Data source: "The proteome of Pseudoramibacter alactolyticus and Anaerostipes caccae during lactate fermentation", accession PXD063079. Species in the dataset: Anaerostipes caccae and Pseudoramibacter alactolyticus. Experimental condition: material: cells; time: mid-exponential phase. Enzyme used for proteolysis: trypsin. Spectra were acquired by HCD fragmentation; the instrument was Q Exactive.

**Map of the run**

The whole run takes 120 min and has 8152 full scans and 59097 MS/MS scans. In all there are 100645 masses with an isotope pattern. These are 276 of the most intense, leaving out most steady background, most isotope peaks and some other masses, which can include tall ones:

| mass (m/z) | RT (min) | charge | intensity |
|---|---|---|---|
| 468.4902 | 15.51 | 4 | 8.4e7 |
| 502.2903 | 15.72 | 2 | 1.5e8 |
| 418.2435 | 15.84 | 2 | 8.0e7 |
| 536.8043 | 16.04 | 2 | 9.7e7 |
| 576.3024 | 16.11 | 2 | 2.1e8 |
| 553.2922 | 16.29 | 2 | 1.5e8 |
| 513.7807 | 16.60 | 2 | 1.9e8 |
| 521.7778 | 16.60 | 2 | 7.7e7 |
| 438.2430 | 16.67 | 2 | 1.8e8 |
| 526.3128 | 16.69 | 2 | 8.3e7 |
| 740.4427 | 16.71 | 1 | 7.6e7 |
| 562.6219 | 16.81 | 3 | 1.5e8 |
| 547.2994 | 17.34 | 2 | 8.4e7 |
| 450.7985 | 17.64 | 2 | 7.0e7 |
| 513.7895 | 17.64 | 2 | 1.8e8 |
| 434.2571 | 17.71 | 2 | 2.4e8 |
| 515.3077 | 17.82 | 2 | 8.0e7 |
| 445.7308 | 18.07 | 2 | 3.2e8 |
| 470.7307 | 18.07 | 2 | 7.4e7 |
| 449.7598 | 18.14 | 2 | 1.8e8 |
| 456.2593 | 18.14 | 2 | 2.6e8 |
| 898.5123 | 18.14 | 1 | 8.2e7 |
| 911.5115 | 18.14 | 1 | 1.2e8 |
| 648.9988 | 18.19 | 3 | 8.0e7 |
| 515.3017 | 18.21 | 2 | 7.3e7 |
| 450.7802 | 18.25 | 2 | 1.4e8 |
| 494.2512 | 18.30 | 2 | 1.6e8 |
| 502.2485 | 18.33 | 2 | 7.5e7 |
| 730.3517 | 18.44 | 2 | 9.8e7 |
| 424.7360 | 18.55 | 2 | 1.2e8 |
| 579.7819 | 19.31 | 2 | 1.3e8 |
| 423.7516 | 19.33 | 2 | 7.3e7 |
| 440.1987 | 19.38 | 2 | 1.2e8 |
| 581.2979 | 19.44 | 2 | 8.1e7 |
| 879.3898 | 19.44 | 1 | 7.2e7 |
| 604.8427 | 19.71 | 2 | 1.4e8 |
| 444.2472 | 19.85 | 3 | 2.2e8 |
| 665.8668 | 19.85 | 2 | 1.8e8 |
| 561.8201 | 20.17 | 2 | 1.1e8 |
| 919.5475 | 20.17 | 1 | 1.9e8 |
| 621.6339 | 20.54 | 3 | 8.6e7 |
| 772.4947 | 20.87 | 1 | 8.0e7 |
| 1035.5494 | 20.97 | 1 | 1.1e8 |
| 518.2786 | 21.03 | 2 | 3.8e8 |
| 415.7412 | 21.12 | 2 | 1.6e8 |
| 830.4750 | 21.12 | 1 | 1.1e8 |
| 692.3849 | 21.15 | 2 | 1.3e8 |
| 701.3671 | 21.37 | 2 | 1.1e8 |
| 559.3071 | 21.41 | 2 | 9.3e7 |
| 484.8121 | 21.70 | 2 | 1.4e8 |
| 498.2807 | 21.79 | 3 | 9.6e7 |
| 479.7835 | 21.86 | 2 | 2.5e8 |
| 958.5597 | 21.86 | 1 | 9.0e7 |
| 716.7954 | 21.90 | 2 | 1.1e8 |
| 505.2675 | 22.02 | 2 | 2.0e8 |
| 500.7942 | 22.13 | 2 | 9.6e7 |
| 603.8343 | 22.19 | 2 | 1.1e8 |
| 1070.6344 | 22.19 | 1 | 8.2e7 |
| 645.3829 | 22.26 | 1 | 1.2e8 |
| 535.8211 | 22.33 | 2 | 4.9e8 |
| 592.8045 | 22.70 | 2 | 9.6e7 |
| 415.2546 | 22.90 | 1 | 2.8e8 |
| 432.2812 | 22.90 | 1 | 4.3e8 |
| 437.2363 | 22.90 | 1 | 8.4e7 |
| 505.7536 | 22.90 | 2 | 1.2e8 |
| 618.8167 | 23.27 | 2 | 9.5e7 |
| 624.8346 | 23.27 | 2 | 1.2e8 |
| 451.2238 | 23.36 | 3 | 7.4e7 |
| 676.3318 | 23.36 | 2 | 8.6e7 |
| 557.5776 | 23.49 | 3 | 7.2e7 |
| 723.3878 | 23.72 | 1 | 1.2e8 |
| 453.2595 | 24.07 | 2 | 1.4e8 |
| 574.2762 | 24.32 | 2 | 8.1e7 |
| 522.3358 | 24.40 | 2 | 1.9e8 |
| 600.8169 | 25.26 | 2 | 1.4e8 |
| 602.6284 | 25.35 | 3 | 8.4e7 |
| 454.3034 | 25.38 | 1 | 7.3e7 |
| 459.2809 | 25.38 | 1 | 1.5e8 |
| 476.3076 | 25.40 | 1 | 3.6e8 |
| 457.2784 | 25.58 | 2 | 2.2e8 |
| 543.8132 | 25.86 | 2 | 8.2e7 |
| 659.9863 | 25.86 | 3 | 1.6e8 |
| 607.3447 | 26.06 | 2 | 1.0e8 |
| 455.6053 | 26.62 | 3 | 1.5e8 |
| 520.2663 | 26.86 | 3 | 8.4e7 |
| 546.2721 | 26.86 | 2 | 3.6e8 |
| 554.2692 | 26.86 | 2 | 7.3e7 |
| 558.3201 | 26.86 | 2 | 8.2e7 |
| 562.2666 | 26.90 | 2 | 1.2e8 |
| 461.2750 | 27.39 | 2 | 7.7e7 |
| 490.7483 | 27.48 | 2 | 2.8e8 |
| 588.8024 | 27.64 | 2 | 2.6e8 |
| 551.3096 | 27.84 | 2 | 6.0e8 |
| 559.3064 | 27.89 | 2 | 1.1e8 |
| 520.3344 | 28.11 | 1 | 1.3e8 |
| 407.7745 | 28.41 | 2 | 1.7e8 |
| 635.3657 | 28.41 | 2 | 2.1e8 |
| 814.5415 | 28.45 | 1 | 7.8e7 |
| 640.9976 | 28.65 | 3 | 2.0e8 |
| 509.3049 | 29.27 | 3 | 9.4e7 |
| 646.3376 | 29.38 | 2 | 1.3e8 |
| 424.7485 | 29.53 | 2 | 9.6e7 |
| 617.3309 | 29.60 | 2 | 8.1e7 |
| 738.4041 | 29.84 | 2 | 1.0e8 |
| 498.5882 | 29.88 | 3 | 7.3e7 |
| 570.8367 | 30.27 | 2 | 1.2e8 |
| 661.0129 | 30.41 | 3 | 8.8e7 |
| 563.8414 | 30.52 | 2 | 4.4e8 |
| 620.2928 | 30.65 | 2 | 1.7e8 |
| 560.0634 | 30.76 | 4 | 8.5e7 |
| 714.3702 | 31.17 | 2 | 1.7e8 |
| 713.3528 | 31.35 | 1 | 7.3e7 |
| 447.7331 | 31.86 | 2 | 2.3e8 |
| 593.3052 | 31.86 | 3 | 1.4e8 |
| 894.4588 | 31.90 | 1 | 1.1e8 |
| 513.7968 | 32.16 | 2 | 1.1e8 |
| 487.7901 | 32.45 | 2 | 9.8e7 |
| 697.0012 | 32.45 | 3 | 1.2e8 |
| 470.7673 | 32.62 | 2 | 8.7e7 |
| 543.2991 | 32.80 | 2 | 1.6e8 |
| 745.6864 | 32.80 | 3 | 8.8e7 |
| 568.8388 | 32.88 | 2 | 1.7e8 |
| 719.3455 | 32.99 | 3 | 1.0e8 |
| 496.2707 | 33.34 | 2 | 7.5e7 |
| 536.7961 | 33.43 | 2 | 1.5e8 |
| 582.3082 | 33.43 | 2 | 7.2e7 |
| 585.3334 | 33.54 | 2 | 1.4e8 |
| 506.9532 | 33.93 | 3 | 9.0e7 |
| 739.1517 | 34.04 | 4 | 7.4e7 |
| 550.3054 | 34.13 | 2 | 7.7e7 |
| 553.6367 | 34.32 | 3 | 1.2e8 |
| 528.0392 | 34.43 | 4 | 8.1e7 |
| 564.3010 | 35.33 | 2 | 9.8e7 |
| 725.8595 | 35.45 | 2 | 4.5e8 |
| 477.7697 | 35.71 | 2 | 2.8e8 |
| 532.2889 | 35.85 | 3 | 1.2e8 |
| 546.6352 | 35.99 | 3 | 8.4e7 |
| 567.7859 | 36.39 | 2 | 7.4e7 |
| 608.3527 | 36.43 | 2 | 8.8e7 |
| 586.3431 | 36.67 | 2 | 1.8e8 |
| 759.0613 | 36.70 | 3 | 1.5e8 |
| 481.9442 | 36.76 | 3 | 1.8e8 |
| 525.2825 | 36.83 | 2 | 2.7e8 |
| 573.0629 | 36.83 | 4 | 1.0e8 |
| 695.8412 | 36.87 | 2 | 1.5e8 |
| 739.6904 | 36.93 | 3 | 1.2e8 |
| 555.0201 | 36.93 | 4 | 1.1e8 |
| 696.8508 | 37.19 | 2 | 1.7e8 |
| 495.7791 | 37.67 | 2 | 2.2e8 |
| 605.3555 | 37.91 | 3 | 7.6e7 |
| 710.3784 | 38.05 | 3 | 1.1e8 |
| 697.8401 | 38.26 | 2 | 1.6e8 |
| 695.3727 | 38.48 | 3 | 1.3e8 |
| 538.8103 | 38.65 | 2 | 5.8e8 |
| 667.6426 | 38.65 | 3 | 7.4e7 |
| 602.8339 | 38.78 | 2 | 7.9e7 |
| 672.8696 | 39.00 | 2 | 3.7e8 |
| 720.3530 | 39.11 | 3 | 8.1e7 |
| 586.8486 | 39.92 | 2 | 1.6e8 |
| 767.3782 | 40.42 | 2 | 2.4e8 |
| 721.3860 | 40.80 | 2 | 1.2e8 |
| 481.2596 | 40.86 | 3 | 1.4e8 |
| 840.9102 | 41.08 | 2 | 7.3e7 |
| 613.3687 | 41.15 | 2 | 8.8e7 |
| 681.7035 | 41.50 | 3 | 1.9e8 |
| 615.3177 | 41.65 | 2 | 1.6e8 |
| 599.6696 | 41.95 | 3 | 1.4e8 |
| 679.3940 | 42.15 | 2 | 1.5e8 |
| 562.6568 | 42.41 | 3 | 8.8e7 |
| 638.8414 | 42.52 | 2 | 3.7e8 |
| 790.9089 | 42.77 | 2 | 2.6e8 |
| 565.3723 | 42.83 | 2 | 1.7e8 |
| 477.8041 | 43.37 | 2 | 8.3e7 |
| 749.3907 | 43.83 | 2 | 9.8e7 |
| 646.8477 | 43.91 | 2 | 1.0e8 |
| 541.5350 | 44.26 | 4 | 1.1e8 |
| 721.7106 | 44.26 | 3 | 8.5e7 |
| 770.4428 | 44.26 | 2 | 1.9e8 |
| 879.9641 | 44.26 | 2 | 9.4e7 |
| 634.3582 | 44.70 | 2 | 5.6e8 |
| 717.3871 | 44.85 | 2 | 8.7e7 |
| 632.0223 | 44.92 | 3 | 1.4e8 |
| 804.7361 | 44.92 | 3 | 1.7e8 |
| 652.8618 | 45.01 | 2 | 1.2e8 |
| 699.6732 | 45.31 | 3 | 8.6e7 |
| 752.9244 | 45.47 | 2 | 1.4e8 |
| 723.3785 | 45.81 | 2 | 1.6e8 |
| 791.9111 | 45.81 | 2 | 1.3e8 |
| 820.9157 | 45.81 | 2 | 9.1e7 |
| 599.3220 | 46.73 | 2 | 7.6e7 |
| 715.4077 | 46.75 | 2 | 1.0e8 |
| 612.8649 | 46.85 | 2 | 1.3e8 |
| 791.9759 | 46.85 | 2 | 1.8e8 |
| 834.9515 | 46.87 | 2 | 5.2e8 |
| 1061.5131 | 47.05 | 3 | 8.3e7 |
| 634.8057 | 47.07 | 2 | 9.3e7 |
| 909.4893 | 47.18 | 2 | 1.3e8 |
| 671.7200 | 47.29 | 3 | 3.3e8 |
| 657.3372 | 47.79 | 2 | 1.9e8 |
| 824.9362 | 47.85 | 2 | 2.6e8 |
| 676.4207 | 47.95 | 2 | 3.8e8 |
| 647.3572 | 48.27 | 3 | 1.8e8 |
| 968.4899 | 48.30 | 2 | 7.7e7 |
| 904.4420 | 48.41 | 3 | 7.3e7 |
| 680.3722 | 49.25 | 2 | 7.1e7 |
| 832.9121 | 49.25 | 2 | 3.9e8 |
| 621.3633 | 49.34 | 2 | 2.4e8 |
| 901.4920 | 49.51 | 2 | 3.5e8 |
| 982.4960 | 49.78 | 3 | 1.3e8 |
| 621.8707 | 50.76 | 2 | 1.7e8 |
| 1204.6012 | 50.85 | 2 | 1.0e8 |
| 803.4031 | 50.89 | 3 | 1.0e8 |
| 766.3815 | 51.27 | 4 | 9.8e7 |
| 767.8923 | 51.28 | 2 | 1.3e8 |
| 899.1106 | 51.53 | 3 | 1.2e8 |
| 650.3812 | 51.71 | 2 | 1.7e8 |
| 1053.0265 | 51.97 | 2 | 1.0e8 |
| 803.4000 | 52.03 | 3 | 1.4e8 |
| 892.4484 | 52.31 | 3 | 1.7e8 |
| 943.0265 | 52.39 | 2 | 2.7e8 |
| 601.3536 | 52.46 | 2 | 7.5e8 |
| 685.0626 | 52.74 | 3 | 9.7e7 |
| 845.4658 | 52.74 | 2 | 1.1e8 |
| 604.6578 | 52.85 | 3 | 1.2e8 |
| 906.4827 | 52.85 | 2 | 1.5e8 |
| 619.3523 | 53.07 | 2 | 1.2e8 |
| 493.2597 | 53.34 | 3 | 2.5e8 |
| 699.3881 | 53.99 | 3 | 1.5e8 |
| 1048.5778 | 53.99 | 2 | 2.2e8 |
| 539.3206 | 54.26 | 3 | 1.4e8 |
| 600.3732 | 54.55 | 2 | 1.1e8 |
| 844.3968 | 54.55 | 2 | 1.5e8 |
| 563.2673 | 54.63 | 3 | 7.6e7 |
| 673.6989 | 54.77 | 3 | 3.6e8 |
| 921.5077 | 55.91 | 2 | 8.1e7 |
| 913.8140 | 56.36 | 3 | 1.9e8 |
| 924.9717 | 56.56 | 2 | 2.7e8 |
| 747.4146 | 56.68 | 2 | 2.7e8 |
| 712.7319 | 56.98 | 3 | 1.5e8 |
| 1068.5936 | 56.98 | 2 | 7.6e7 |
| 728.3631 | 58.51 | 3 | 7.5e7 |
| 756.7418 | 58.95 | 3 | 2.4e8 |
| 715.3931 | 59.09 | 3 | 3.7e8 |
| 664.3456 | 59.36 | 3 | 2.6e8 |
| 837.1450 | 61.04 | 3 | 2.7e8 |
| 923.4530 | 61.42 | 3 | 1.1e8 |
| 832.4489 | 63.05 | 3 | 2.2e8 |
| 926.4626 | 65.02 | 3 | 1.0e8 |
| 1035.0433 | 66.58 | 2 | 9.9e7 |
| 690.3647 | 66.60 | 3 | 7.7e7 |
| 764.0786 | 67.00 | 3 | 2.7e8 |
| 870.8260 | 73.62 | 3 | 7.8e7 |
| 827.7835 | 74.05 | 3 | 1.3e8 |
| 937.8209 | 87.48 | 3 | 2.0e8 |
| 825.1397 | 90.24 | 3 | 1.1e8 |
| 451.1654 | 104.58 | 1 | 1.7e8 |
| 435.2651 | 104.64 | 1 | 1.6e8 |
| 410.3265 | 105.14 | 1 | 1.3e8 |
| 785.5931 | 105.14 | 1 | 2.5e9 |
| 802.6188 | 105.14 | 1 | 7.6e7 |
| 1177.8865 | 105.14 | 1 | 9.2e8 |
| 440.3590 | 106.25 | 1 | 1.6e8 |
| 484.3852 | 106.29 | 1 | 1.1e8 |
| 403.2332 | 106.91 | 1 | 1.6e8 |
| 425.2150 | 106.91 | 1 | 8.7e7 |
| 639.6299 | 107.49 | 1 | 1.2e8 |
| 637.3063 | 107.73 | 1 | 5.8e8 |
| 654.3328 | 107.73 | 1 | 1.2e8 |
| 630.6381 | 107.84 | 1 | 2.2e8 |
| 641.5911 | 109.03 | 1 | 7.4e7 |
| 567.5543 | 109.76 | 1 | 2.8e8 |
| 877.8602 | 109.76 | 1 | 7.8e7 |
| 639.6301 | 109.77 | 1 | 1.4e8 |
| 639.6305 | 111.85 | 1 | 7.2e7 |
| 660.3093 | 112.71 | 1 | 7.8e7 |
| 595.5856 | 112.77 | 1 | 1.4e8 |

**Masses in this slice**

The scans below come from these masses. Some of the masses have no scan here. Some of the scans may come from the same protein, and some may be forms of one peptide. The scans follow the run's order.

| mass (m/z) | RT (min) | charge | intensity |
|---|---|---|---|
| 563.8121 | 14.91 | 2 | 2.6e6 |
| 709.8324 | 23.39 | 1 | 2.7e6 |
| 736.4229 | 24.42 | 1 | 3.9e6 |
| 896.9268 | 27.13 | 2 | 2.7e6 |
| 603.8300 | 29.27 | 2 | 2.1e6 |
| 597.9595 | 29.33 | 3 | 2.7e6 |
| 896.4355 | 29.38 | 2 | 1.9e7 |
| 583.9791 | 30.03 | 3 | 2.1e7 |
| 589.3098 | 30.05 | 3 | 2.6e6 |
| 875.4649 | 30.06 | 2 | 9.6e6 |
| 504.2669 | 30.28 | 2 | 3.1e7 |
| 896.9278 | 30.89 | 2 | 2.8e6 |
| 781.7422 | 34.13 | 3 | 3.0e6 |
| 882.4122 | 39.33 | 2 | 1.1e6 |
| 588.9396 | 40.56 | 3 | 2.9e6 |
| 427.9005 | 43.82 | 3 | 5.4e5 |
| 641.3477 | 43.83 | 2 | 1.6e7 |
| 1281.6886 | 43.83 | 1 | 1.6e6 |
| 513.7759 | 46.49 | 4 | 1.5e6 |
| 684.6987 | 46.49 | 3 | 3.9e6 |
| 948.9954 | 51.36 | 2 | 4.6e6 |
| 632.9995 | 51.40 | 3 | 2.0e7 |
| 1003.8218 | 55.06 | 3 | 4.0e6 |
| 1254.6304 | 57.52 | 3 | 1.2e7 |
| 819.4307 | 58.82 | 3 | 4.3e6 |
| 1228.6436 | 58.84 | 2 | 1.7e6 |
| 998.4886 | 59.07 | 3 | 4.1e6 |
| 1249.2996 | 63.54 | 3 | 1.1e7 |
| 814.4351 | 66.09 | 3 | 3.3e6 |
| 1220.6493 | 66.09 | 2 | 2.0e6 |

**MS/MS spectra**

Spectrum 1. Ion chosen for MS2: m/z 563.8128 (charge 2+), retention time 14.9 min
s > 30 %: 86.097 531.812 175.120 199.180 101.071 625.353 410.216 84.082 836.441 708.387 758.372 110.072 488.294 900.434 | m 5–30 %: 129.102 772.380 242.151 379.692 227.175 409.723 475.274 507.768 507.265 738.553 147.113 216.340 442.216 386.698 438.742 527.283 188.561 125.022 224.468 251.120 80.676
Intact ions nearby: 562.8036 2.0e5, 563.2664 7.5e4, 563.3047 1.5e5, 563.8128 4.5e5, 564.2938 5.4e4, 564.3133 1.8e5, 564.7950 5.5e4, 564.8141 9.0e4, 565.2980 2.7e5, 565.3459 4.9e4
What it could be:
* ILQM[Oxidation]HANKR (prob. 99%)
Source protein: Elongation factor G (fusA, B0MHE9, Anaerostipes caccae)
What each peak is:
* 84.082 = immonium K-NH3
* 86.097 = immonium L/I
* 101.071 = immonium Q
* 110.072 = immonium H
* 175.120 = y(1)+
* 199.180 = a(2)+
* 227.175 = b(2)+
* 242.151 = internal-LQ
* 386.698 = y(6)++
* 442.216 = y(7)-NH3++
* 475.274 = y(8)-CH4SO++
* 488.294 = y(4)+
* 507.265 = y(8)++
* 507.768 = y(8)++ 13C
* 531.812 = precursor-CH4SO++
* 625.353 = y(5)+
* 708.387 = y(6)-CH4SO+
* 772.380 = y(6)+
* 900.434 = y(7)+

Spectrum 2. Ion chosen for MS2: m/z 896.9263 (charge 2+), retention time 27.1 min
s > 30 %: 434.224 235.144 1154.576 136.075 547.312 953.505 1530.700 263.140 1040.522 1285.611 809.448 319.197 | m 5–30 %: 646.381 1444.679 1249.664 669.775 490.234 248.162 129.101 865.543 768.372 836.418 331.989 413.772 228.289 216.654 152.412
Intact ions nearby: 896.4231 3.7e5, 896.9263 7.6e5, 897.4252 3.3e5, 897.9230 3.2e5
What it could be:
* VYSGTMNSGSYVLN[Deamidated]ATK (prob. 99%)
Source protein: Elongation factor G (fusA, B0MHE9, Anaerostipes caccae)
What each peak is:
* 129.101 = y(1)-H2O+
* 136.075 = immonium Y
* 235.144 = a(2)+
* 248.162 = y(2)+
* 263.140 = b(2)+
* 319.197 = y(3)+
* 434.224 = y(4)+
* 490.234 = b(5)-H2O+
* 547.312 = y(5)+
* 646.381 = y(6)+
* 809.448 = y(7)+
* 953.505 = y(9)+
* 1040.522 = y(10)+
* 1154.576 = y(11)+
* 1285.611 = y(12)+
* 1530.700 = y(15)+

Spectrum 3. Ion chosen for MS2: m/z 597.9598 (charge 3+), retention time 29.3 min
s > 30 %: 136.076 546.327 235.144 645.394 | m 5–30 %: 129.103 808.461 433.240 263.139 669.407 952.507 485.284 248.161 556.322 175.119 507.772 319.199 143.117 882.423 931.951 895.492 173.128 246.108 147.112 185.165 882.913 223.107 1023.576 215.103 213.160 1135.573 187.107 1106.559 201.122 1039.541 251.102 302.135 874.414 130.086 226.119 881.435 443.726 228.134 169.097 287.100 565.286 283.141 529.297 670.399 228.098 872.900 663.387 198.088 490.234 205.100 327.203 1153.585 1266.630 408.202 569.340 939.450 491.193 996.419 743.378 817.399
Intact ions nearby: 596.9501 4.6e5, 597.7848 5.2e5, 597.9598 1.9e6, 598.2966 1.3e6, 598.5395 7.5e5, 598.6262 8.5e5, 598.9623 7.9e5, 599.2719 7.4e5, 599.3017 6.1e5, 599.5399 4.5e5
Relative to scan 2, this peptide measures about 0.98 Da lighter. The peaks in common include that scan's b(2)+, y(2)+ and y(3)+. Moved by the same mass: that scan's y(4)+ to 433.240, y(5)+ to 546.327, y(6)+ to 645.394, y(7)+ to 808.461, y(9)+ to 952.507.
What it could be:
* VYSGTMNSGSYVLNATK (prob. 99%)
Source protein: Elongation factor G (fusA, B0MHE9, Anaerostipes caccae)
What each peak is:
* 129.103 = y(1)-H2O+
* 130.086 = y(1)-NH3+
* 136.076 = immonium Y
* 147.112 = y(1)+
* 185.165 = internal-VL-CO
* 213.160 = internal-VL
* 223.107 = internal-YS-CO
* 228.098 = internal-SGT-H2O
* 228.134 = internal-LN
* 235.144 = a(2)+
* 246.108 = internal-SGT
* 248.161 = y(2)+
* 251.102 = internal-YS
* 263.139 = b(2)+
* 319.199 = y(3)+
* 327.203 = internal-VLN
* 433.240 = y(4)+
* 490.234 = b(5)-H2O+
* 529.297 = y(5)-NH3+
* 546.327 = y(5)+
* 645.394 = y(6)+
* 808.461 = y(7)+
* 895.492 = y(8)+
* 952.507 = y(9)+
* 1039.541 = y(10)+
* 1135.573 = y(11)-H2O+
* 1153.585 = y(11)+
* 1266.630 = y(12)-H2O+

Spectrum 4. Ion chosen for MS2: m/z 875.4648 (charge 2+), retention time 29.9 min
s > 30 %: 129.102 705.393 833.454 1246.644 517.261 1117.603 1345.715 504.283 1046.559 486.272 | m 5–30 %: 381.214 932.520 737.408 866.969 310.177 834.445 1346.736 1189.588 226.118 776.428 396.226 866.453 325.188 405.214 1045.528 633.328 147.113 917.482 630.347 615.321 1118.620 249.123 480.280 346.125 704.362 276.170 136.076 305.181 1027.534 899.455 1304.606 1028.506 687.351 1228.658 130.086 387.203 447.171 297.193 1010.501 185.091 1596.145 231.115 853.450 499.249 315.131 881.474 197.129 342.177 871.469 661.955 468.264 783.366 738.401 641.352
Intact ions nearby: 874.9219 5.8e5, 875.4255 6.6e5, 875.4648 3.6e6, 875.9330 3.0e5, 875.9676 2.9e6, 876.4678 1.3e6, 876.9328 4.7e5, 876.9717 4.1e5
What it could be:
* EFKVEANVGAPQVAYK (prob. 99%)
Source protein: Elongation factor G (fusA, B0MHE9, Anaerostipes caccae)
What each peak is:
* 129.102 = y(1)-H2O+
* 130.086 = y(1)-NH3+
* 136.076 = immonium Y
* 147.113 = y(1)+
* 226.118 = internal-PQ
* 249.123 = a(2)+
* 276.170 = internal-FK
* 310.177 = y(2)+
* 315.131 = internal-EAN
* 325.188 = internal-PQV
* 342.177 = internal-ANVG
* 381.214 = y(3)+
* 387.203 = b(3)-H2O+
* 396.226 = internal-APQV
* 405.214 = b(3)+
* 480.280 = y(4)+
* 486.272 = b(4)-H2O+
* 504.283 = b(4)+
* 615.321 = b(5)-H2O+
* 633.328 = b(5)+
* 704.362 = b(6)+
* 705.393 = y(6)+
* 737.408 = y(14)++
* 776.428 = y(7)+
* 833.454 = y(8)+
* 866.453 = precursor-H2O++
* 899.455 = b(8)-H2O+
* 917.482 = b(8)+
* 932.520 = y(9)+
* 1028.506 = b(10)-NH3+
* 1045.528 = b(10)+
* 1046.559 = y(10)+
* 1117.603 = y(11)+
* 1246.644 = y(12)+
* 1345.715 = y(13)+
Looks chimeric with: ITTEDPSNNFLPDTGK [z=2] - y(3)+ 305.181, y(5)+ 517.261, y(6)+ 630.347, y(11)+ 1189.588, y(12)+ 1304.606

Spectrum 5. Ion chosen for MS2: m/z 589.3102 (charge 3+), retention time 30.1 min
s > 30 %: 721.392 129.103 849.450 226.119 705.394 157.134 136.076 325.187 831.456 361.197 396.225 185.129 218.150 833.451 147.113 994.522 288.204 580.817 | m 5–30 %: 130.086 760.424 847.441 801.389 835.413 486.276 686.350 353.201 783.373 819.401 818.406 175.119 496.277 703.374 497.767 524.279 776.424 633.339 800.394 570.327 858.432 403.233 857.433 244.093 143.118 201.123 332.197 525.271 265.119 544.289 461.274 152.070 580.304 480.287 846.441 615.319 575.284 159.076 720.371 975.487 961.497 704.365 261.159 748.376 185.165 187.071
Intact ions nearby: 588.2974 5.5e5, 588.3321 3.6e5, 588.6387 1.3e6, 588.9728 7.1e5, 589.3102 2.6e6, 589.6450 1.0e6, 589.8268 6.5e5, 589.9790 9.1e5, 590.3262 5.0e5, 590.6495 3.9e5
What it could be:
* EFKVEANVGAP[Oxidation]QVAYK (prob. 30%)
* something unlisted (prob. 70%)
Source protein: Elongation factor G (fusA, B0MHE9, Anaerostipes caccae), if the peptide is right
What each peak is:
* 129.103 = y(1)-H2O+
* 130.086 = y(1)-NH3+
* 136.076 = immonium Y
* 147.113 = y(1)+
* 361.197 = y(6)++
* 480.287 = y(4)+
* 486.276 = b(4)-H2O+
* 575.284 = internal-P[Oxidation]QVAY
* 615.319 = b(5)-H2O+
* 686.350 = b(6)-H2O+
* 704.365 = b(6)+
* 720.371 = b(14)-NH3++
* 721.392 = y(6)+
* 800.394 = b(7)-H2O+
* 801.389 = b(7)-NH3+
* 818.406 = b(7)+
* 849.450 = y(8)+

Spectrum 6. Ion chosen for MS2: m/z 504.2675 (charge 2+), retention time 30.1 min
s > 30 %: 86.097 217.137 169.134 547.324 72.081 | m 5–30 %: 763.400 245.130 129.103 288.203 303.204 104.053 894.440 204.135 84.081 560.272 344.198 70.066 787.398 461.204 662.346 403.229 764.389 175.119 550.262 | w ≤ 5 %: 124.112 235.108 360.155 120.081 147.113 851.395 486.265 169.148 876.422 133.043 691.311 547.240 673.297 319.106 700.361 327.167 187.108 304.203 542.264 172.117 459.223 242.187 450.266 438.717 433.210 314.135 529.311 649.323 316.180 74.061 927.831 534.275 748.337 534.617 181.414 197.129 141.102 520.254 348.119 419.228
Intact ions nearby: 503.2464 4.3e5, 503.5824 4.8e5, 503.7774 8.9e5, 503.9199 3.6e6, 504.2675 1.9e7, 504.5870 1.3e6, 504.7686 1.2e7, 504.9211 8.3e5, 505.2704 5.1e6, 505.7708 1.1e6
What it could be:
* IMTDPFVGK (prob. 99%)
Source protein: Elongation factor G (fusA, B0MHE9, Anaerostipes caccae)
What each peak is:
* 70.066 = immonium P
* 72.081 = immonium V
* 74.061 = immonium T
* 84.081 = immonium K-NH3
* 86.097 = immonium L/I
* 104.053 = immonium M
* 120.081 = immonium F
* 129.103 = y(1)-H2O+
* 147.113 = y(1)+
* 187.108 = y(2)-NH3+
* 204.135 = y(2)+
* 217.137 = a(2)+
* 245.130 = b(2)+
* 303.204 = y(3)+
* 314.135 = internal-TDP
* 344.198 = internal-PFV
* 360.155 = internal-DPF
* 433.210 = a(4)+
* 438.717 = y(8)-H2O++
* 450.266 = y(4)+
* 459.223 = internal-DPFV
* 461.204 = b(4)+
* 547.324 = y(5)+
* 662.346 = y(6)+
* 763.400 = y(7)+
* 876.422 = y(8)-H2O+
* 894.440 = y(8)+

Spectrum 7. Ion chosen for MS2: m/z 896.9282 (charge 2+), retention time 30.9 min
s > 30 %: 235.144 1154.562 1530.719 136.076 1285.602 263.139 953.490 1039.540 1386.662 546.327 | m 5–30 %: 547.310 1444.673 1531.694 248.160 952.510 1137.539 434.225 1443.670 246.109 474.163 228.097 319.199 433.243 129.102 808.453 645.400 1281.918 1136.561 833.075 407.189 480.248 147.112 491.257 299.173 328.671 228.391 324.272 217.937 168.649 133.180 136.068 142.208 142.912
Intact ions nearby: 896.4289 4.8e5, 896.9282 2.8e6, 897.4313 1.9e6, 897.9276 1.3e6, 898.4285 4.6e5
The same precursor as scan 2, but 4 min later. A modification may sit on another residue here, which would move the fragments between the two sites. Recurring here: that scan's b(2)+, y(2)+, y(3)+, y(11)+, y(12)+ and y(15)+.
What it could be:
* VYSGTMN[Deamidated]SGSYVLNATK (prob. 99%)
Source protein: Elongation factor G (fusA, B0MHE9, Anaerostipes caccae)
What each peak is:
* 129.102 = y(1)-H2O+
* 136.076 = immonium Y
* 147.112 = y(1)+
* 228.097 = internal-SGT-H2O
* 235.144 = a(2)+
* 246.109 = internal-SGT
* 248.160 = y(2)+
* 263.139 = b(2)+
* 299.173 = internal-LNA
* 319.199 = y(3)+
* 407.189 = b(4)+
* 433.243 = y(4)+
* 546.327 = y(5)+
* 645.400 = y(6)+
* 808.453 = y(7)+
* 952.510 = y(9)+
* 1039.540 = y(10)+
* 1136.561 = y(11)-H2O+
* 1137.539 = y(11)-NH3+
* 1154.562 = y(11)+
* 1285.602 = y(12)+
* 1386.662 = y(13)+
* 1443.670 = y(14)+
* 1444.673 = y(14)+ 13C
* 1530.719 = y(15)+

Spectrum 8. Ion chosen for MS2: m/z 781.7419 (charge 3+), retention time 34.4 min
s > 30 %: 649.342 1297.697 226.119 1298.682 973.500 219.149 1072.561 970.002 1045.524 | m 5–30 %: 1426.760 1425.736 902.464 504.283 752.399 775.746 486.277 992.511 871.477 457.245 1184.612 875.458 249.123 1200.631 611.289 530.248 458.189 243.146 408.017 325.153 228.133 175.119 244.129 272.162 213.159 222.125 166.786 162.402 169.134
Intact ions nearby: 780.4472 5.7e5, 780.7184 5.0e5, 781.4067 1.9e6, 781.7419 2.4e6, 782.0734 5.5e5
What it could be:
* EFKVEANVGAPQVAYKESFTK at M+1 (prob. 90%)
Source protein: Elongation factor G (fusA, B0MHE9, Anaerostipes caccae)
What each peak is:
* 226.119 = internal-PQ
* 228.133 = internal-QV
* 244.129 = b(4)-NH3++
* 249.123 = a(2)+
* 486.277 = b(4)-H2O+
* 504.283 = b(4)+
* 649.342 = y(11)++
* 902.464 = y(7)+
* 973.500 = y(8)+
* 1045.524 = b(10)+
* 1072.561 = y(9)+
* 1200.631 = y(10)+
* 1297.697 = y(11)+
* 1425.736 = y(13)+

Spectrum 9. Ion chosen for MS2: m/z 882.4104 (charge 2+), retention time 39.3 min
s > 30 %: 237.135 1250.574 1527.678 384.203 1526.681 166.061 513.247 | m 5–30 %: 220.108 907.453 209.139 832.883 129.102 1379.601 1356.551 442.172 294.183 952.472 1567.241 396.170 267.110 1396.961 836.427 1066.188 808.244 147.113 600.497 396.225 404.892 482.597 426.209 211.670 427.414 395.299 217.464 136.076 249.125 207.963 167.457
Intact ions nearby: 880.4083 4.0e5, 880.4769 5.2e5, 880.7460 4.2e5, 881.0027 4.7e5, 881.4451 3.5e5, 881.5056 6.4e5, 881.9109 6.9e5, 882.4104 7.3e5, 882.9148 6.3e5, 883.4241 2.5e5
What it could be:
* VHFEPMDANGEELFK at M+1 (prob. 99%)
Source protein: Elongation factor G (fusA, B0MHE9, Anaerostipes caccae)
What each peak is:
* 129.102 = y(1)-H2O+
* 147.113 = y(1)+
* 209.139 = a(2)+
* 237.135 = b(2)+
* 294.183 = y(2)+
* 384.203 = b(3)+
* 513.247 = b(4)+
* 836.427 = y(7)+
* 907.453 = y(8)+
* 1250.574 = y(11)+
* 1356.551 = b(12)+
* 1379.601 = y(12)+
* 1526.681 = y(13)+
* 1527.678 = y(13)+ 13C

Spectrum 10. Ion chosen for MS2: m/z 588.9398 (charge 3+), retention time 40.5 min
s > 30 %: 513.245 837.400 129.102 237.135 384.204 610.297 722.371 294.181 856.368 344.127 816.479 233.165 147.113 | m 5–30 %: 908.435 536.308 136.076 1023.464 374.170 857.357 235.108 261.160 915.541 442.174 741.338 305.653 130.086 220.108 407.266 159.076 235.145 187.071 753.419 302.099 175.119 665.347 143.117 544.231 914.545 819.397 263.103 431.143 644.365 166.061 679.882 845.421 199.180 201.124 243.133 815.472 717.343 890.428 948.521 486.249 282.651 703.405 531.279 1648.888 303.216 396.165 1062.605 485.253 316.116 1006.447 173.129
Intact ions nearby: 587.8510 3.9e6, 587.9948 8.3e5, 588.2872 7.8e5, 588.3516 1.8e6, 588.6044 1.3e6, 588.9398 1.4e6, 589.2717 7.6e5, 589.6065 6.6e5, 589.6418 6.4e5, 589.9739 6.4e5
What it could be:
* VHFEPMDAN[Deamidated]GEELFK at M+1 (prob. 90%)
Source protein: Elongation factor G (fusA, B0MHE9, Anaerostipes caccae)
What each peak is:
* 129.102 = y(1)-H2O+
* 130.086 = y(1)-NH3+
* 147.113 = y(1)+
* 159.076 = internal-DA-CO
* 187.071 = internal-DA
* 233.165 = internal-LF-CO
* 237.135 = b(2)+
* 243.133 = internal-EL
* 261.160 = internal-LF
* 294.181 = y(2)+
* 302.099 = internal-DAN[Deamidated]
* 305.653 = b(5)++
* 316.116 = internal-GEE
* 344.127 = internal-PMD
* 374.170 = internal-FEP
* 384.204 = b(3)+
* 407.266 = y(3)+
* 431.143 = internal-N[Deamidated]GEE
* 485.253 = a(4)+
* 513.245 = b(4)+
* 536.308 = y(4)+
* 610.297 = b(5)+
* 665.347 = y(5)+
* 722.371 = y(6)+
* 741.338 = b(6)+
* 837.400 = y(7)+
* 856.368 = b(7)+
* 890.428 = y(8)-H2O+
* 908.435 = y(8)+
* 1023.464 = y(9)+

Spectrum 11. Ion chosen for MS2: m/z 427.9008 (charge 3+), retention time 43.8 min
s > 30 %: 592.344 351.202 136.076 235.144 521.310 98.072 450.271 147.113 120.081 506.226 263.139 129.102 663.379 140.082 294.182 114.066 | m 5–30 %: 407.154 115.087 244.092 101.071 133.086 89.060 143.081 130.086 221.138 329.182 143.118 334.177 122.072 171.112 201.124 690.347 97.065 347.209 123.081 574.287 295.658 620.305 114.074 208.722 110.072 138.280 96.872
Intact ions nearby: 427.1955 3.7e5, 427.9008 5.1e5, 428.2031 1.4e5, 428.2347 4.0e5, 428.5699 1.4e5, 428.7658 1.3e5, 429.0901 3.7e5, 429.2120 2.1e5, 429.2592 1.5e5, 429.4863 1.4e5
What it could be:
* VYAGDIAAAVGFK (prob. 99%)
Source protein: Elongation factor G (fusA, B0MHE9, Anaerostipes caccae)
What each peak is:
* 115.087 = internal-AA-CO
* 120.081 = immonium F
* 129.102 = y(1)-H2O+
* 130.086 = y(1)-NH3+
* 136.076 = immonium Y
* 143.081 = internal-AA
* 143.118 = internal-AV-CO
* 147.113 = y(1)+
* 171.112 = internal-AV
* 235.144 = a(2)+
* 244.092 = internal-AGD
* 263.139 = b(2)+
* 294.182 = y(2)+
* 334.177 = b(3)+
* 351.202 = y(3)+
* 407.154 = internal-YAGD
* 450.271 = y(4)+
* 506.226 = b(5)+
* 521.310 = y(5)+
* 592.344 = y(6)+
* 663.379 = y(7)+
* 690.347 = b(7)+

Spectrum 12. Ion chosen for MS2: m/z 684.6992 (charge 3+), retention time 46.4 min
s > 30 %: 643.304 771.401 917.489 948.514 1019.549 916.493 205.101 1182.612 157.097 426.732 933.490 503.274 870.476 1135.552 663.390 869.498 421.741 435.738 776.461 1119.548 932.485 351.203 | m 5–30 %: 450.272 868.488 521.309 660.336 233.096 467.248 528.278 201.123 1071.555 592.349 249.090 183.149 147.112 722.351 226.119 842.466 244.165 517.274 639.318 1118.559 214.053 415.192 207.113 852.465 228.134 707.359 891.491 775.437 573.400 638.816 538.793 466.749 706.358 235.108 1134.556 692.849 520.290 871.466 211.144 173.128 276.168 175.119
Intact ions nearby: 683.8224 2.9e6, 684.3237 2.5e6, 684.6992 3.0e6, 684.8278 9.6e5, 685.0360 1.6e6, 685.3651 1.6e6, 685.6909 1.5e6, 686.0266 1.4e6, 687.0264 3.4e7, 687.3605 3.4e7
Against scan 11, the neutral mass is about 770.40 Da heavier. Shared peaks include scan 11's y(1)+, y(3)+, y(4)+, y(5)+, y(6)+ and y(7)+.
What it could be:
* REELDKVYAGDIAAAVGFK (prob. 99%)
Source protein: Elongation factor G (fusA, B0MHE9, Anaerostipes caccae)
What each peak is:
* 147.112 = y(1)+
* 157.097 = internal-VG
* 207.113 = internal-YA-CO
* 228.134 = internal-AVG
* 235.108 = internal-YA
* 276.168 = y(2)-H2O+
* 351.203 = y(3)+
* 415.192 = b(3)+
* 426.732 = b(7)-H2O++
* 435.738 = b(7)++
* 450.272 = y(4)+
* 517.274 = b(8)++
* 521.309 = y(5)+
* 528.278 = b(4)+
* 592.349 = y(6)+
* 638.816 = b(11)++
* 639.318 = b(11)++ 13C
* 643.304 = b(5)+
* 663.390 = y(7)+
* 722.351 = b(13)-NH3++
* 771.401 = b(6)+
* 776.461 = y(8)+
* 852.465 = b(7)-H2O+
* 870.476 = b(7)+
* 891.491 = y(9)+
* 948.514 = y(10)+
* 1019.549 = y(11)+
* 1182.612 = y(12)+

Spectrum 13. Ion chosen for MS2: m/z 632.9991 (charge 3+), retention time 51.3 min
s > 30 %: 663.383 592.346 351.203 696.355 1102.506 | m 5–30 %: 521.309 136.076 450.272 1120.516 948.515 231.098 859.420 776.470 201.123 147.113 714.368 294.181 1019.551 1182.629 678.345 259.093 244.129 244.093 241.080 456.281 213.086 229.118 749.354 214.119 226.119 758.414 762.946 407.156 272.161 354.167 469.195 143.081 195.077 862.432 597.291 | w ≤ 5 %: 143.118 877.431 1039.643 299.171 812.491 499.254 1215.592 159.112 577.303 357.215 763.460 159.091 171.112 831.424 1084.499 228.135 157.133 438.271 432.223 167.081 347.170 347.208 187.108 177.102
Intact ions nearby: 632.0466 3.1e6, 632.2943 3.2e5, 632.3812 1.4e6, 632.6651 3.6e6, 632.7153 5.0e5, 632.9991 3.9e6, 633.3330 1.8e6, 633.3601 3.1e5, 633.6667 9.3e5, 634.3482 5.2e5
What it could be:
* EELDKVYAGDIAAAVGFK at M+1 (prob. 99%)
Source protein: Elongation factor G (fusA, B0MHE9, Anaerostipes caccae)
What each peak is:
* 136.076 = immonium Y
* 143.081 = internal-AA
* 143.118 = internal-AV-CO
* 147.113 = y(1)+
* 171.112 = internal-AV
* 201.123 = internal-LD-CO
* 214.119 = internal-AAA
* 228.135 = internal-AVG
* 229.118 = internal-LD
* 231.098 = a(2)+
* 241.080 = b(2)-H2O+
* 244.093 = internal-AGD
* 244.129 = internal-DK
* 259.093 = b(2)+
* 294.181 = y(2)+
* 299.171 = internal-AAVG
* 351.203 = y(3)+
* 354.167 = b(3)-H2O+
* 357.215 = internal-LDK
* 407.156 = internal-YAGD
* 450.272 = y(4)+
* 456.281 = internal-LDKV
* 469.195 = b(4)-H2O+
* 521.309 = y(5)+
* 592.346 = y(6)+
* 597.291 = b(5)-H2O+
* 663.383 = y(7)+
* 696.355 = b(6)-H2O+
* 714.368 = b(6)+
* 776.470 = y(8)+
* 859.420 = b(7)-H2O+
* 877.431 = b(7)+
* 948.515 = y(10)+
* 1019.551 = y(11)+
* 1102.506 = b(10)-H2O+
* 1120.516 = b(10)+
* 1215.592 = b(11)-H2O+

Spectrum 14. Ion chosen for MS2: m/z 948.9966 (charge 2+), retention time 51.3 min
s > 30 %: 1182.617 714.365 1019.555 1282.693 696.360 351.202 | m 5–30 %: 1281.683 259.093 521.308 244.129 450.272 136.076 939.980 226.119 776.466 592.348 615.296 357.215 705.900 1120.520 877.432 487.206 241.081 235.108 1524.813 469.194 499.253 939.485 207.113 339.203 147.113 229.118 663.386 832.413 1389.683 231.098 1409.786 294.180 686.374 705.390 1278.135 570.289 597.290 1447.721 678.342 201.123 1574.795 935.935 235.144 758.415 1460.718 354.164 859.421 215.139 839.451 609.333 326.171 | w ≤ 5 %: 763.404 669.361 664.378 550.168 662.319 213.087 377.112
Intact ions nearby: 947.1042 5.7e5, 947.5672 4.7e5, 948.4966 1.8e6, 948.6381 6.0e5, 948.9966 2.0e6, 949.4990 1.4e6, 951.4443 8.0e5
What it could be:
* EELDKVYAGDIAAAVGFK at M+1 (prob. 99%)
Source protein: Elongation factor G (fusA, B0MHE9, Anaerostipes caccae)
What each peak is:
* 136.076 = immonium Y
* 147.113 = y(1)+
* 201.123 = internal-LD-CO
* 207.113 = internal-YA-CO
* 229.118 = internal-LD
* 231.098 = a(2)+
* 235.108 = internal-YA
* 241.081 = b(2)-H2O+
* 244.129 = internal-DK
* 259.093 = b(2)+
* 294.180 = y(2)+
* 351.202 = y(3)+
* 354.164 = b(3)-H2O+
* 357.215 = internal-LDK
* 450.272 = y(4)+
* 469.194 = b(4)-H2O+
* 487.206 = b(4)+
* 521.308 = y(5)+
* 592.348 = y(6)+
* 597.290 = b(5)-H2O+
* 615.296 = b(5)+
* 663.386 = y(7)+
* 686.374 = a(6)+
* 696.360 = b(6)-H2O+
* 705.390 = y(14)++
* 714.365 = b(6)+
* 776.466 = y(8)+
* 859.421 = b(7)-H2O+
* 877.432 = b(7)+
* 939.485 = precursor-H2O++
* 939.980 = precursor-NH3++
* 1019.555 = y(11)+
* 1120.520 = b(10)+
* 1182.617 = y(12)+
* 1281.683 = y(13)+
* 1282.693 = y(13)+ 13C
* 1409.786 = y(14)+
* 1524.813 = y(15)+

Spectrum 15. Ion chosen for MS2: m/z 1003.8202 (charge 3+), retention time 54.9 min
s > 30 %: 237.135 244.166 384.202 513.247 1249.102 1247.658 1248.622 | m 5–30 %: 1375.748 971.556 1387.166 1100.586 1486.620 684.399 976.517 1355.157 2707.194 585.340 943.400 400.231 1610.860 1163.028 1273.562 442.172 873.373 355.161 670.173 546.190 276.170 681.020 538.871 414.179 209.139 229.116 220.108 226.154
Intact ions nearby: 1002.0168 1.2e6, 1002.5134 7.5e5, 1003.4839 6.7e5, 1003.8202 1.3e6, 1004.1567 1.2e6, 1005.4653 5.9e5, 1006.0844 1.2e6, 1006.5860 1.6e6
What it could be:
* VHFEPM[Oxidation]DAN[Deamidated]GEELFKFESTVVGGNIPK at M+1 (prob. 90%)
Source protein: Elongation factor G (fusA, B0MHE9, Anaerostipes caccae)
What each peak is:
* 209.139 = a(2)+
* 226.154 = y(2)-H2O+
* 237.135 = b(2)+
* 244.166 = y(2)+
* 276.170 = internal-FK
* 384.202 = b(3)+
* 414.179 = internal-HFE
* 513.247 = b(4)+
* 546.190 = internal-PM[Oxidation]DAN[Deamidated]
* 585.340 = y(6)+
* 684.399 = y(7)+
* 943.400 = b(8)+
* 971.556 = y(10)+
* 1100.586 = y(11)+
* 1163.028 = b(20)++
* 1247.658 = y(12)+
* 1248.622 = y(23)++
* 1375.748 = y(13)+
* 1486.620 = b(13)+

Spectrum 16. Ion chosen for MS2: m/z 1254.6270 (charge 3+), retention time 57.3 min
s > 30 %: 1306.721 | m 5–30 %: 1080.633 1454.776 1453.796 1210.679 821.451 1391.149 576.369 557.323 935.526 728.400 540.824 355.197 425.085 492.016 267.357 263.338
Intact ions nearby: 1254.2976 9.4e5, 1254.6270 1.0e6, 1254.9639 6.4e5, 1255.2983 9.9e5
What it could be:
* ITATGDTIC[Carbamidomethyl]DEKSPVILESM[Oxidation]EFPEPVIDVAIEPK at M+2 (prob. 50%)
* ITATGDTIC[Carbamidomethyl]DEKSP[Oxidation]VILESMEFPEPVIDVAIEPK at M+2 (prob. 10%)
* something unlisted (prob. 40%)
The site of the modification is ambiguous.
Source protein: Elongation factor G (fusA, B0MHE9, Anaerostipes caccae), if the peptide is right
What each peak is (first sequence):
* 355.197 = y(3)-H2O+
* 540.824 = y(10)++
* 557.323 = y(5)+
* 1080.633 = y(10)+
* 1306.721 = y(12)+
* 1453.796 = y(13)+

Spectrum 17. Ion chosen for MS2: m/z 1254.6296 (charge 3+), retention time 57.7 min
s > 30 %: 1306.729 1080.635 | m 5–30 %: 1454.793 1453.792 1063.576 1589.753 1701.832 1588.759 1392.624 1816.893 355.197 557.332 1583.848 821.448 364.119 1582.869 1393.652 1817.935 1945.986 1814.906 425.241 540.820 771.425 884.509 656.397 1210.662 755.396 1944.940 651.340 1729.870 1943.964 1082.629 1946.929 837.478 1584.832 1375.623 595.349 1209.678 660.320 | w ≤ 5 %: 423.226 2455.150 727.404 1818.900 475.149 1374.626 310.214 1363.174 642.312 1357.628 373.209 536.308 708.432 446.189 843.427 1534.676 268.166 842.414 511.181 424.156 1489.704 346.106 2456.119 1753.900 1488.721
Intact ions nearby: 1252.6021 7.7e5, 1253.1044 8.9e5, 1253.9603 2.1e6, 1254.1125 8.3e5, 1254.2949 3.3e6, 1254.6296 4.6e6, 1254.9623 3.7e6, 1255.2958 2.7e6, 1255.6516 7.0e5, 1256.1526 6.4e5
What it could be:
* ITATGDTIC[Carbamidomethyl]DEKSPVILESM[Oxidation]EFPEPVIDVAIEPK at M+2 (prob. 99%)
Source protein: Elongation factor G (fusA, B0MHE9, Anaerostipes caccae)
What each peak is:
* 268.166 = b(3)-H2O+
* 310.214 = internal-PVI
* 346.106 = internal-ESM[Oxidation]-H2O
* 355.197 = y(3)-H2O+
* 364.119 = internal-ESM[Oxidation]
* 373.209 = y(3)+
* 423.226 = internal-PEPV
* 424.156 = internal-M[Oxidation]EF
* 425.241 = internal-PVID
* 536.308 = internal-PEPVI
* 540.820 = y(10)++
* 557.332 = y(5)+
* 595.349 = internal-PVIDVA
* 642.312 = b(7)-H2O+
* 651.340 = internal-PEPVID
* 656.397 = y(6)+
* 660.320 = b(7)+
* 727.404 = y(13)++
* 755.396 = b(8)-H2O+
* 771.425 = y(7)+
* 842.414 = b(16)-H2O++
* 884.509 = y(8)+
* 1080.635 = y(10)+
* 1209.678 = y(11)+
* 1306.729 = y(12)+
* 1374.626 = b(13)-H2O+
* 1375.623 = b(13)-NH3+
* 1392.624 = b(13)+
* 1453.792 = y(13)+
* 1454.793 = y(13)+ 13C
* 1489.704 = b(14)+
* 1588.759 = b(15)+
* 1589.753 = b(15)+ 13C
* 1701.832 = b(16)+
* 1729.870 = y(15)+
* 1814.906 = b(17)+
* 1816.893 = y(16)+
* 1943.964 = b(18)+

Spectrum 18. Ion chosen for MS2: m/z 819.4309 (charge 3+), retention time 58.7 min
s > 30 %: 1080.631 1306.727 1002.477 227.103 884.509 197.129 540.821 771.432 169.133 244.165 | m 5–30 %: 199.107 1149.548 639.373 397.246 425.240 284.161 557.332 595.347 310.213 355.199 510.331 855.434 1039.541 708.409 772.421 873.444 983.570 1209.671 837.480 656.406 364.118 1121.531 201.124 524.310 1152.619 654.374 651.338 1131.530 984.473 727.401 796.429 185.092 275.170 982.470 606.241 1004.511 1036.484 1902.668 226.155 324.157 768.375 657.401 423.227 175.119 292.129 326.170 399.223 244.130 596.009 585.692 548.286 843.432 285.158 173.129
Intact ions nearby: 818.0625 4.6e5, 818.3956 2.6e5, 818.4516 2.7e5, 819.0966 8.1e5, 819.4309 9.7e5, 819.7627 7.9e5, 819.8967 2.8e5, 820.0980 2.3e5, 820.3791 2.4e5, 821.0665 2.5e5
What it could be:
* SPVILESM[Oxidation]EFPEPVIDVAIEPK at M+1 (prob. 99%)
Source protein: Elongation factor G (fusA, B0MHE9, Anaerostipes caccae)
What each peak is:
* 169.133 = internal-PV-CO
* 185.092 = b(2)+
* 197.129 = internal-PV
* 199.107 = internal-PE-CO
* 226.155 = y(2)-H2O+
* 227.103 = internal-PE
* 244.165 = y(2)+
* 284.161 = b(3)+
* 310.213 = internal-PVI
* 324.157 = internal-PEP
* 326.170 = internal-EPV
* 355.199 = y(3)-H2O+
* 364.118 = internal-ESM[Oxidation]
* 397.246 = b(4)+
* 399.223 = internal-IDVA
* 423.227 = internal-PEPV
* 425.240 = internal-PVID
* 510.331 = b(5)+
* 524.310 = internal-PVIDV
* 540.821 = y(10)++
* 557.332 = y(5)+
* 595.347 = internal-PVIDVA
* 639.373 = b(6)+
* 651.338 = internal-PEPVID
* 656.406 = y(6)+
* 727.401 = y(13)++
* 771.432 = y(7)+
* 855.434 = b(8)-H2O+
* 873.444 = b(8)+
* 884.509 = y(8)+
* 983.570 = y(9)+
* 984.473 = b(9)-H2O+
* 1002.477 = b(9)+
* 1080.631 = y(10)+
* 1131.530 = b(10)-H2O+
* 1149.548 = b(10)+
* 1209.671 = y(11)+
* 1306.727 = y(12)+

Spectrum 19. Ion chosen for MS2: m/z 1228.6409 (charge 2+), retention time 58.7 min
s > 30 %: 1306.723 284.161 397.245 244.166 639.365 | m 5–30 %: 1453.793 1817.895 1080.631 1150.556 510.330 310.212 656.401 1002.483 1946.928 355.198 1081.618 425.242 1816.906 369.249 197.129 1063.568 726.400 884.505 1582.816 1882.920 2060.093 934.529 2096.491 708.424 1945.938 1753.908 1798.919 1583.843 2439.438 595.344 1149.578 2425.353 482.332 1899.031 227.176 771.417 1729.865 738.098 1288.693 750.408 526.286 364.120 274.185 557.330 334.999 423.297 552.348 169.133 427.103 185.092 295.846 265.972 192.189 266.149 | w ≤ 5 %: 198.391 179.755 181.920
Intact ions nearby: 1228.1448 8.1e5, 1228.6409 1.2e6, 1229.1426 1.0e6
What it could be:
* SPVILESM[Oxidation]EFPEPVIDVAIEPK at M+1 (prob. 99%)
Source protein: Elongation factor G (fusA, B0MHE9, Anaerostipes caccae)
What each peak is:
* 169.133 = internal-PV-CO
* 185.092 = b(2)+
* 197.129 = internal-PV
* 227.176 = internal-IL
* 244.166 = y(2)+
* 266.149 = b(3)-H2O+
* 284.161 = b(3)+
* 310.212 = internal-PVI
* 355.198 = y(3)-H2O+
* 364.120 = internal-ESM[Oxidation]
* 369.249 = a(4)+
* 397.245 = b(4)+
* 423.297 = internal-PVIL
* 425.242 = internal-PVID
* 482.332 = a(5)+
* 510.330 = b(5)+
* 557.330 = y(5)+
* 595.344 = internal-PVIDVA
* 639.365 = b(6)+
* 656.401 = y(6)+
* 726.400 = b(7)+
* 771.417 = y(7)+
* 884.505 = y(8)+
* 1002.483 = b(9)+
* 1080.631 = y(10)+
* 1306.723 = y(12)+
* 1453.793 = y(13)+
* 1582.816 = y(14)+
* 1729.865 = y(15)+
* 1798.919 = y(16)-H2O+
* 1816.906 = y(16)+
* 1817.895 = y(16)+ 13C
* 1945.938 = y(17)+
* 1946.928 = y(17)+ 13C

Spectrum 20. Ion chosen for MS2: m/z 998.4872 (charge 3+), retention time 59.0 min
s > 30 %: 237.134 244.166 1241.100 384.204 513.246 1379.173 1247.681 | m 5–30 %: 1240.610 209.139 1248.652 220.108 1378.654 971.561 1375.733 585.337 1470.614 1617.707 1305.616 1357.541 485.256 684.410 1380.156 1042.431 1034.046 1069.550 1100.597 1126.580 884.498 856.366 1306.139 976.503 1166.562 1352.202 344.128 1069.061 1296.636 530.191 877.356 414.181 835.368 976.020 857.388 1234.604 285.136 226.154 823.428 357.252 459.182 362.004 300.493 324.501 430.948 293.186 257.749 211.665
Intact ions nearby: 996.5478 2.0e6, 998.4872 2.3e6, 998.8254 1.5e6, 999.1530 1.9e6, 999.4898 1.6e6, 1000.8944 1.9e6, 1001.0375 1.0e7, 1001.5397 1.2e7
What it could be:
* VHFEPMDAN[Deamidated]GEELFKFESTVVGGNIPK at M+1 (prob. 90%)
Source protein: Elongation factor G (fusA, B0MHE9, Anaerostipes caccae)
What each peak is:
* 209.139 = a(2)+
* 226.154 = y(2)-H2O+
* 237.134 = b(2)+
* 244.166 = y(2)+
* 285.136 = internal-HF
* 344.128 = internal-PMD
* 357.252 = y(3)+
* 384.204 = b(3)+
* 414.181 = internal-HFE
* 513.246 = b(4)+
* 530.191 = internal-PMDAN[Deamidated]
* 585.337 = y(6)+
* 684.410 = y(7)+
* 856.366 = b(7)+
* 971.561 = y(10)+
* 976.020 = y(18)++
* 1042.431 = b(9)+
* 1069.061 = y(20)++
* 1100.597 = y(11)+
* 1126.580 = y(21)++
* 1240.610 = y(23)++
* 1247.681 = y(12)+
* 1296.636 = y(24)-NH3++
* 1357.541 = b(12)+
* 1375.733 = y(13)+
* 1378.654 = y(25)++
* 1470.614 = b(13)+
* 1617.707 = b(14)+

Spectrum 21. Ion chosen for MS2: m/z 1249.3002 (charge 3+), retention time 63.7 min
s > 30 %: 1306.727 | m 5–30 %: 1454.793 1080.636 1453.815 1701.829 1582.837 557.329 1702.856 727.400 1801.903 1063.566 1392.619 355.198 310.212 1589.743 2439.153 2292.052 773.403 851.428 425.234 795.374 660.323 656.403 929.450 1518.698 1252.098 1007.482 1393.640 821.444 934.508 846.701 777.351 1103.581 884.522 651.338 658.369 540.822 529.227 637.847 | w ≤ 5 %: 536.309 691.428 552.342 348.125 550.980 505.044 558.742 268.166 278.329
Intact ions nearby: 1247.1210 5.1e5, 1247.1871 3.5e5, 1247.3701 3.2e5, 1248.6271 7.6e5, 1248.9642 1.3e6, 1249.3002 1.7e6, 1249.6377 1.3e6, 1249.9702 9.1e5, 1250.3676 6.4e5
What it could be:
* ITATGDTIC[Carbamidomethyl]DEKSPVILESMEFPEPVIDVAIEPK at M+2 (prob. 90%)
Source protein: Elongation factor G (fusA, B0MHE9, Anaerostipes caccae)
What each peak is:
* 268.166 = b(3)-H2O+
* 310.212 = internal-PVI
* 348.125 = internal-ESM
* 355.198 = y(3)-H2O+
* 536.309 = internal-PEPVI
* 540.822 = y(10)++
* 552.342 = internal-PVILE
* 557.329 = y(5)+
* 651.338 = internal-PEPVID
* 656.403 = y(6)+
* 660.323 = b(7)+
* 727.400 = y(13)++
* 773.403 = b(8)+
* 851.428 = b(16)++
* 884.522 = y(8)+
* 1007.482 = b(19)-NH3++
* 1080.636 = y(10)+
* 1306.727 = y(12)+
* 1392.619 = b(13)+
* 1453.815 = y(13)+
* 1582.837 = y(14)+
* 1701.829 = b(16)+

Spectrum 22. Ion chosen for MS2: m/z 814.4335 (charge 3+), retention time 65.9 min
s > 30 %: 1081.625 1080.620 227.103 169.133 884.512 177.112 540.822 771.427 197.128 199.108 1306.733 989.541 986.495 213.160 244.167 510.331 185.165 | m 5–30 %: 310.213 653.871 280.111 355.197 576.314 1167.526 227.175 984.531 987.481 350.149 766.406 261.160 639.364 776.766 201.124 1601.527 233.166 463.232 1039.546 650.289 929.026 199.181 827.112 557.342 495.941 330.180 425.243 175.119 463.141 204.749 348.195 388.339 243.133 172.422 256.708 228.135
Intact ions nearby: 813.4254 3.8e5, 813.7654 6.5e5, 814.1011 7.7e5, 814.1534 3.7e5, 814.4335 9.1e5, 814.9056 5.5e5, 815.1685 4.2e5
What it could be:
* SPVILESMEFPEPVIDVAIEPK at M+2 (prob. 90%)
Source protein: Elongation factor G (fusA, B0MHE9, Anaerostipes caccae)
What each peak is:
* 244.167 = y(2)+
* 310.213 = internal-PVI
* 355.197 = y(3)-H2O+
* 425.243 = internal-PVID
* 510.331 = b(5)+
* 540.822 = y(10)++
* 653.871 = y(12)++
* 771.427 = y(7)+
* 884.512 = y(8)+
* 986.495 = b(9)+
* 1306.733 = y(12)+

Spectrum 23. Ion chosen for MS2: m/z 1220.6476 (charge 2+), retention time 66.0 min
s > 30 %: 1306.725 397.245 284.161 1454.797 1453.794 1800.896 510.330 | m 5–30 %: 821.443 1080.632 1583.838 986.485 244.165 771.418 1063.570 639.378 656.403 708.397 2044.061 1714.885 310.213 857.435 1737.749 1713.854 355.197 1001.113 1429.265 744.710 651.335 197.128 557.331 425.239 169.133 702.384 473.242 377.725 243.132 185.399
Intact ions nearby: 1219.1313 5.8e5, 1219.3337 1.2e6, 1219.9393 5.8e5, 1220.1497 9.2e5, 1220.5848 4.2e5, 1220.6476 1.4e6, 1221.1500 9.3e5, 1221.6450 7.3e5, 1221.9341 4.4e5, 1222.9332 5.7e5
What it could be:
* SPVILESMEFPEPVIDVAIEPK at M+1 (prob. 99%)
Source protein: Elongation factor G (fusA, B0MHE9, Anaerostipes caccae)
What each peak is:
* 169.133 = internal-PV-CO
* 197.128 = internal-PV
* 243.132 = internal-LE
* 244.165 = y(2)+
* 284.161 = b(3)+
* 310.213 = internal-PVI
* 355.197 = y(3)-H2O+
* 397.245 = b(4)+
* 425.239 = internal-PVID
* 510.330 = b(5)+
* 557.331 = y(5)+
* 639.378 = b(6)+
* 651.335 = internal-PEPVID
* 656.403 = y(6)+
* 708.397 = b(7)-H2O+
* 771.418 = y(7)+
* 857.435 = b(8)+
* 986.485 = b(9)+
* 1080.632 = y(10)+
* 1306.725 = y(12)+
* 1453.794 = y(13)+
* 1454.797 = y(13)+ 13C
* 1800.896 = y(16)+

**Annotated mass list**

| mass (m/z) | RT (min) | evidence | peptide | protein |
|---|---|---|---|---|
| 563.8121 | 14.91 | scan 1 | ILQM[Oxidation]HANKR | fusA |
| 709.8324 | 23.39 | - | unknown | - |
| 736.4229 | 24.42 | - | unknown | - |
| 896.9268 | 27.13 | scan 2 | VYSGTMNSGSYVLN[Deamidated]ATK | fusA |
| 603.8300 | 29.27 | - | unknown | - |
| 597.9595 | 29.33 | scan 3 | VYSGTMNSGSYVLNATK | fusA |
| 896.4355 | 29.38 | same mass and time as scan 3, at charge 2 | VYSGTMNSGSYVLNATK | fusA |
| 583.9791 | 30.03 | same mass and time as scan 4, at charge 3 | EFKVEANVGAPQVAYK | fusA |
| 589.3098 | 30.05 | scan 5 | EFKVEANVGAP[Oxidation]QVAYK (only a guess) | fusA, if the peptide is right |
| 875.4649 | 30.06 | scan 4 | EFKVEANVGAPQVAYK | fusA |
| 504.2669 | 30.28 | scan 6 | IMTDPFVGK | fusA |
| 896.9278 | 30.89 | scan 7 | VYSGTMN[Deamidated]SGSYVLNATK | fusA |
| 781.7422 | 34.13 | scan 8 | EFKVEANVGAPQVAYKESFTK at M+1 | fusA |
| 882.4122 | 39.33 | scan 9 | VHFEPMDANGEELFK at M+1 | fusA |
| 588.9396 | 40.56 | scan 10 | VHFEPMDAN[Deamidated]GEELFK at M+1 | fusA |
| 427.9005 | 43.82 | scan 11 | VYAGDIAAAVGFK | fusA |
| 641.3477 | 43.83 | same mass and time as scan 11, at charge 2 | VYAGDIAAAVGFK | fusA |
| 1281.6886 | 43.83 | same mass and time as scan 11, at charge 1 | VYAGDIAAAVGFK | fusA |
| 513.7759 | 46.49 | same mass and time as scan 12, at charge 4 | REELDKVYAGDIAAAVGFK | fusA |
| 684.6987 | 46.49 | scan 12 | REELDKVYAGDIAAAVGFK | fusA |
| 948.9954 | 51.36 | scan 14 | EELDKVYAGDIAAAVGFK at M+1 | fusA |
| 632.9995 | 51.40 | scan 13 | EELDKVYAGDIAAAVGFK at M+1 | fusA |
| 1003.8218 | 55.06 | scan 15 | VHFEPM[Oxidation]DAN[Deamidated]GEELFKFESTVVGGNIPK at M+1 | fusA |
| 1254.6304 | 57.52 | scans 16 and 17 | ITATGDTIC[Carbamidomethyl]DEKSPVILESM[Oxidation]EFPEPVIDVAIEPK at M+2 | fusA |
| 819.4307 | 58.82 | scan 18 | SPVILESM[Oxidation]EFPEPVIDVAIEPK at M+1 | fusA |
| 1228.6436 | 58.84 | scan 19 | SPVILESM[Oxidation]EFPEPVIDVAIEPK at M+1 | fusA |
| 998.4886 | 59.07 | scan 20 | VHFEPMDAN[Deamidated]GEELFKFESTVVGGNIPK at M+1 | fusA |
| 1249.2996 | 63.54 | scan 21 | ITATGDTIC[Carbamidomethyl]DEKSPVILESMEFPEPVIDVAIEPK at M+2 | fusA |
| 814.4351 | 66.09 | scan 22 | SPVILESMEFPEPVIDVAIEPK at M+2 | fusA |
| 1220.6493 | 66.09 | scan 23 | SPVILESMEFPEPVIDVAIEPK at M+1 | fusA |

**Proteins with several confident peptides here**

- Scans 1, 2, 3, 4, 6, 7, 8, 9, 10, 11, 12, 13, 14, 15, 17, 18, 19, 20, 21, 22 and 23: 12 peptides of Elongation factor G (fusA, B0MHE9, Anaerostipes caccae). These scans cover residues 311-319, 325-341, 350-410, 463-483 and 506-532 of its 689 residues. Scans 5 and 16 may belong here too.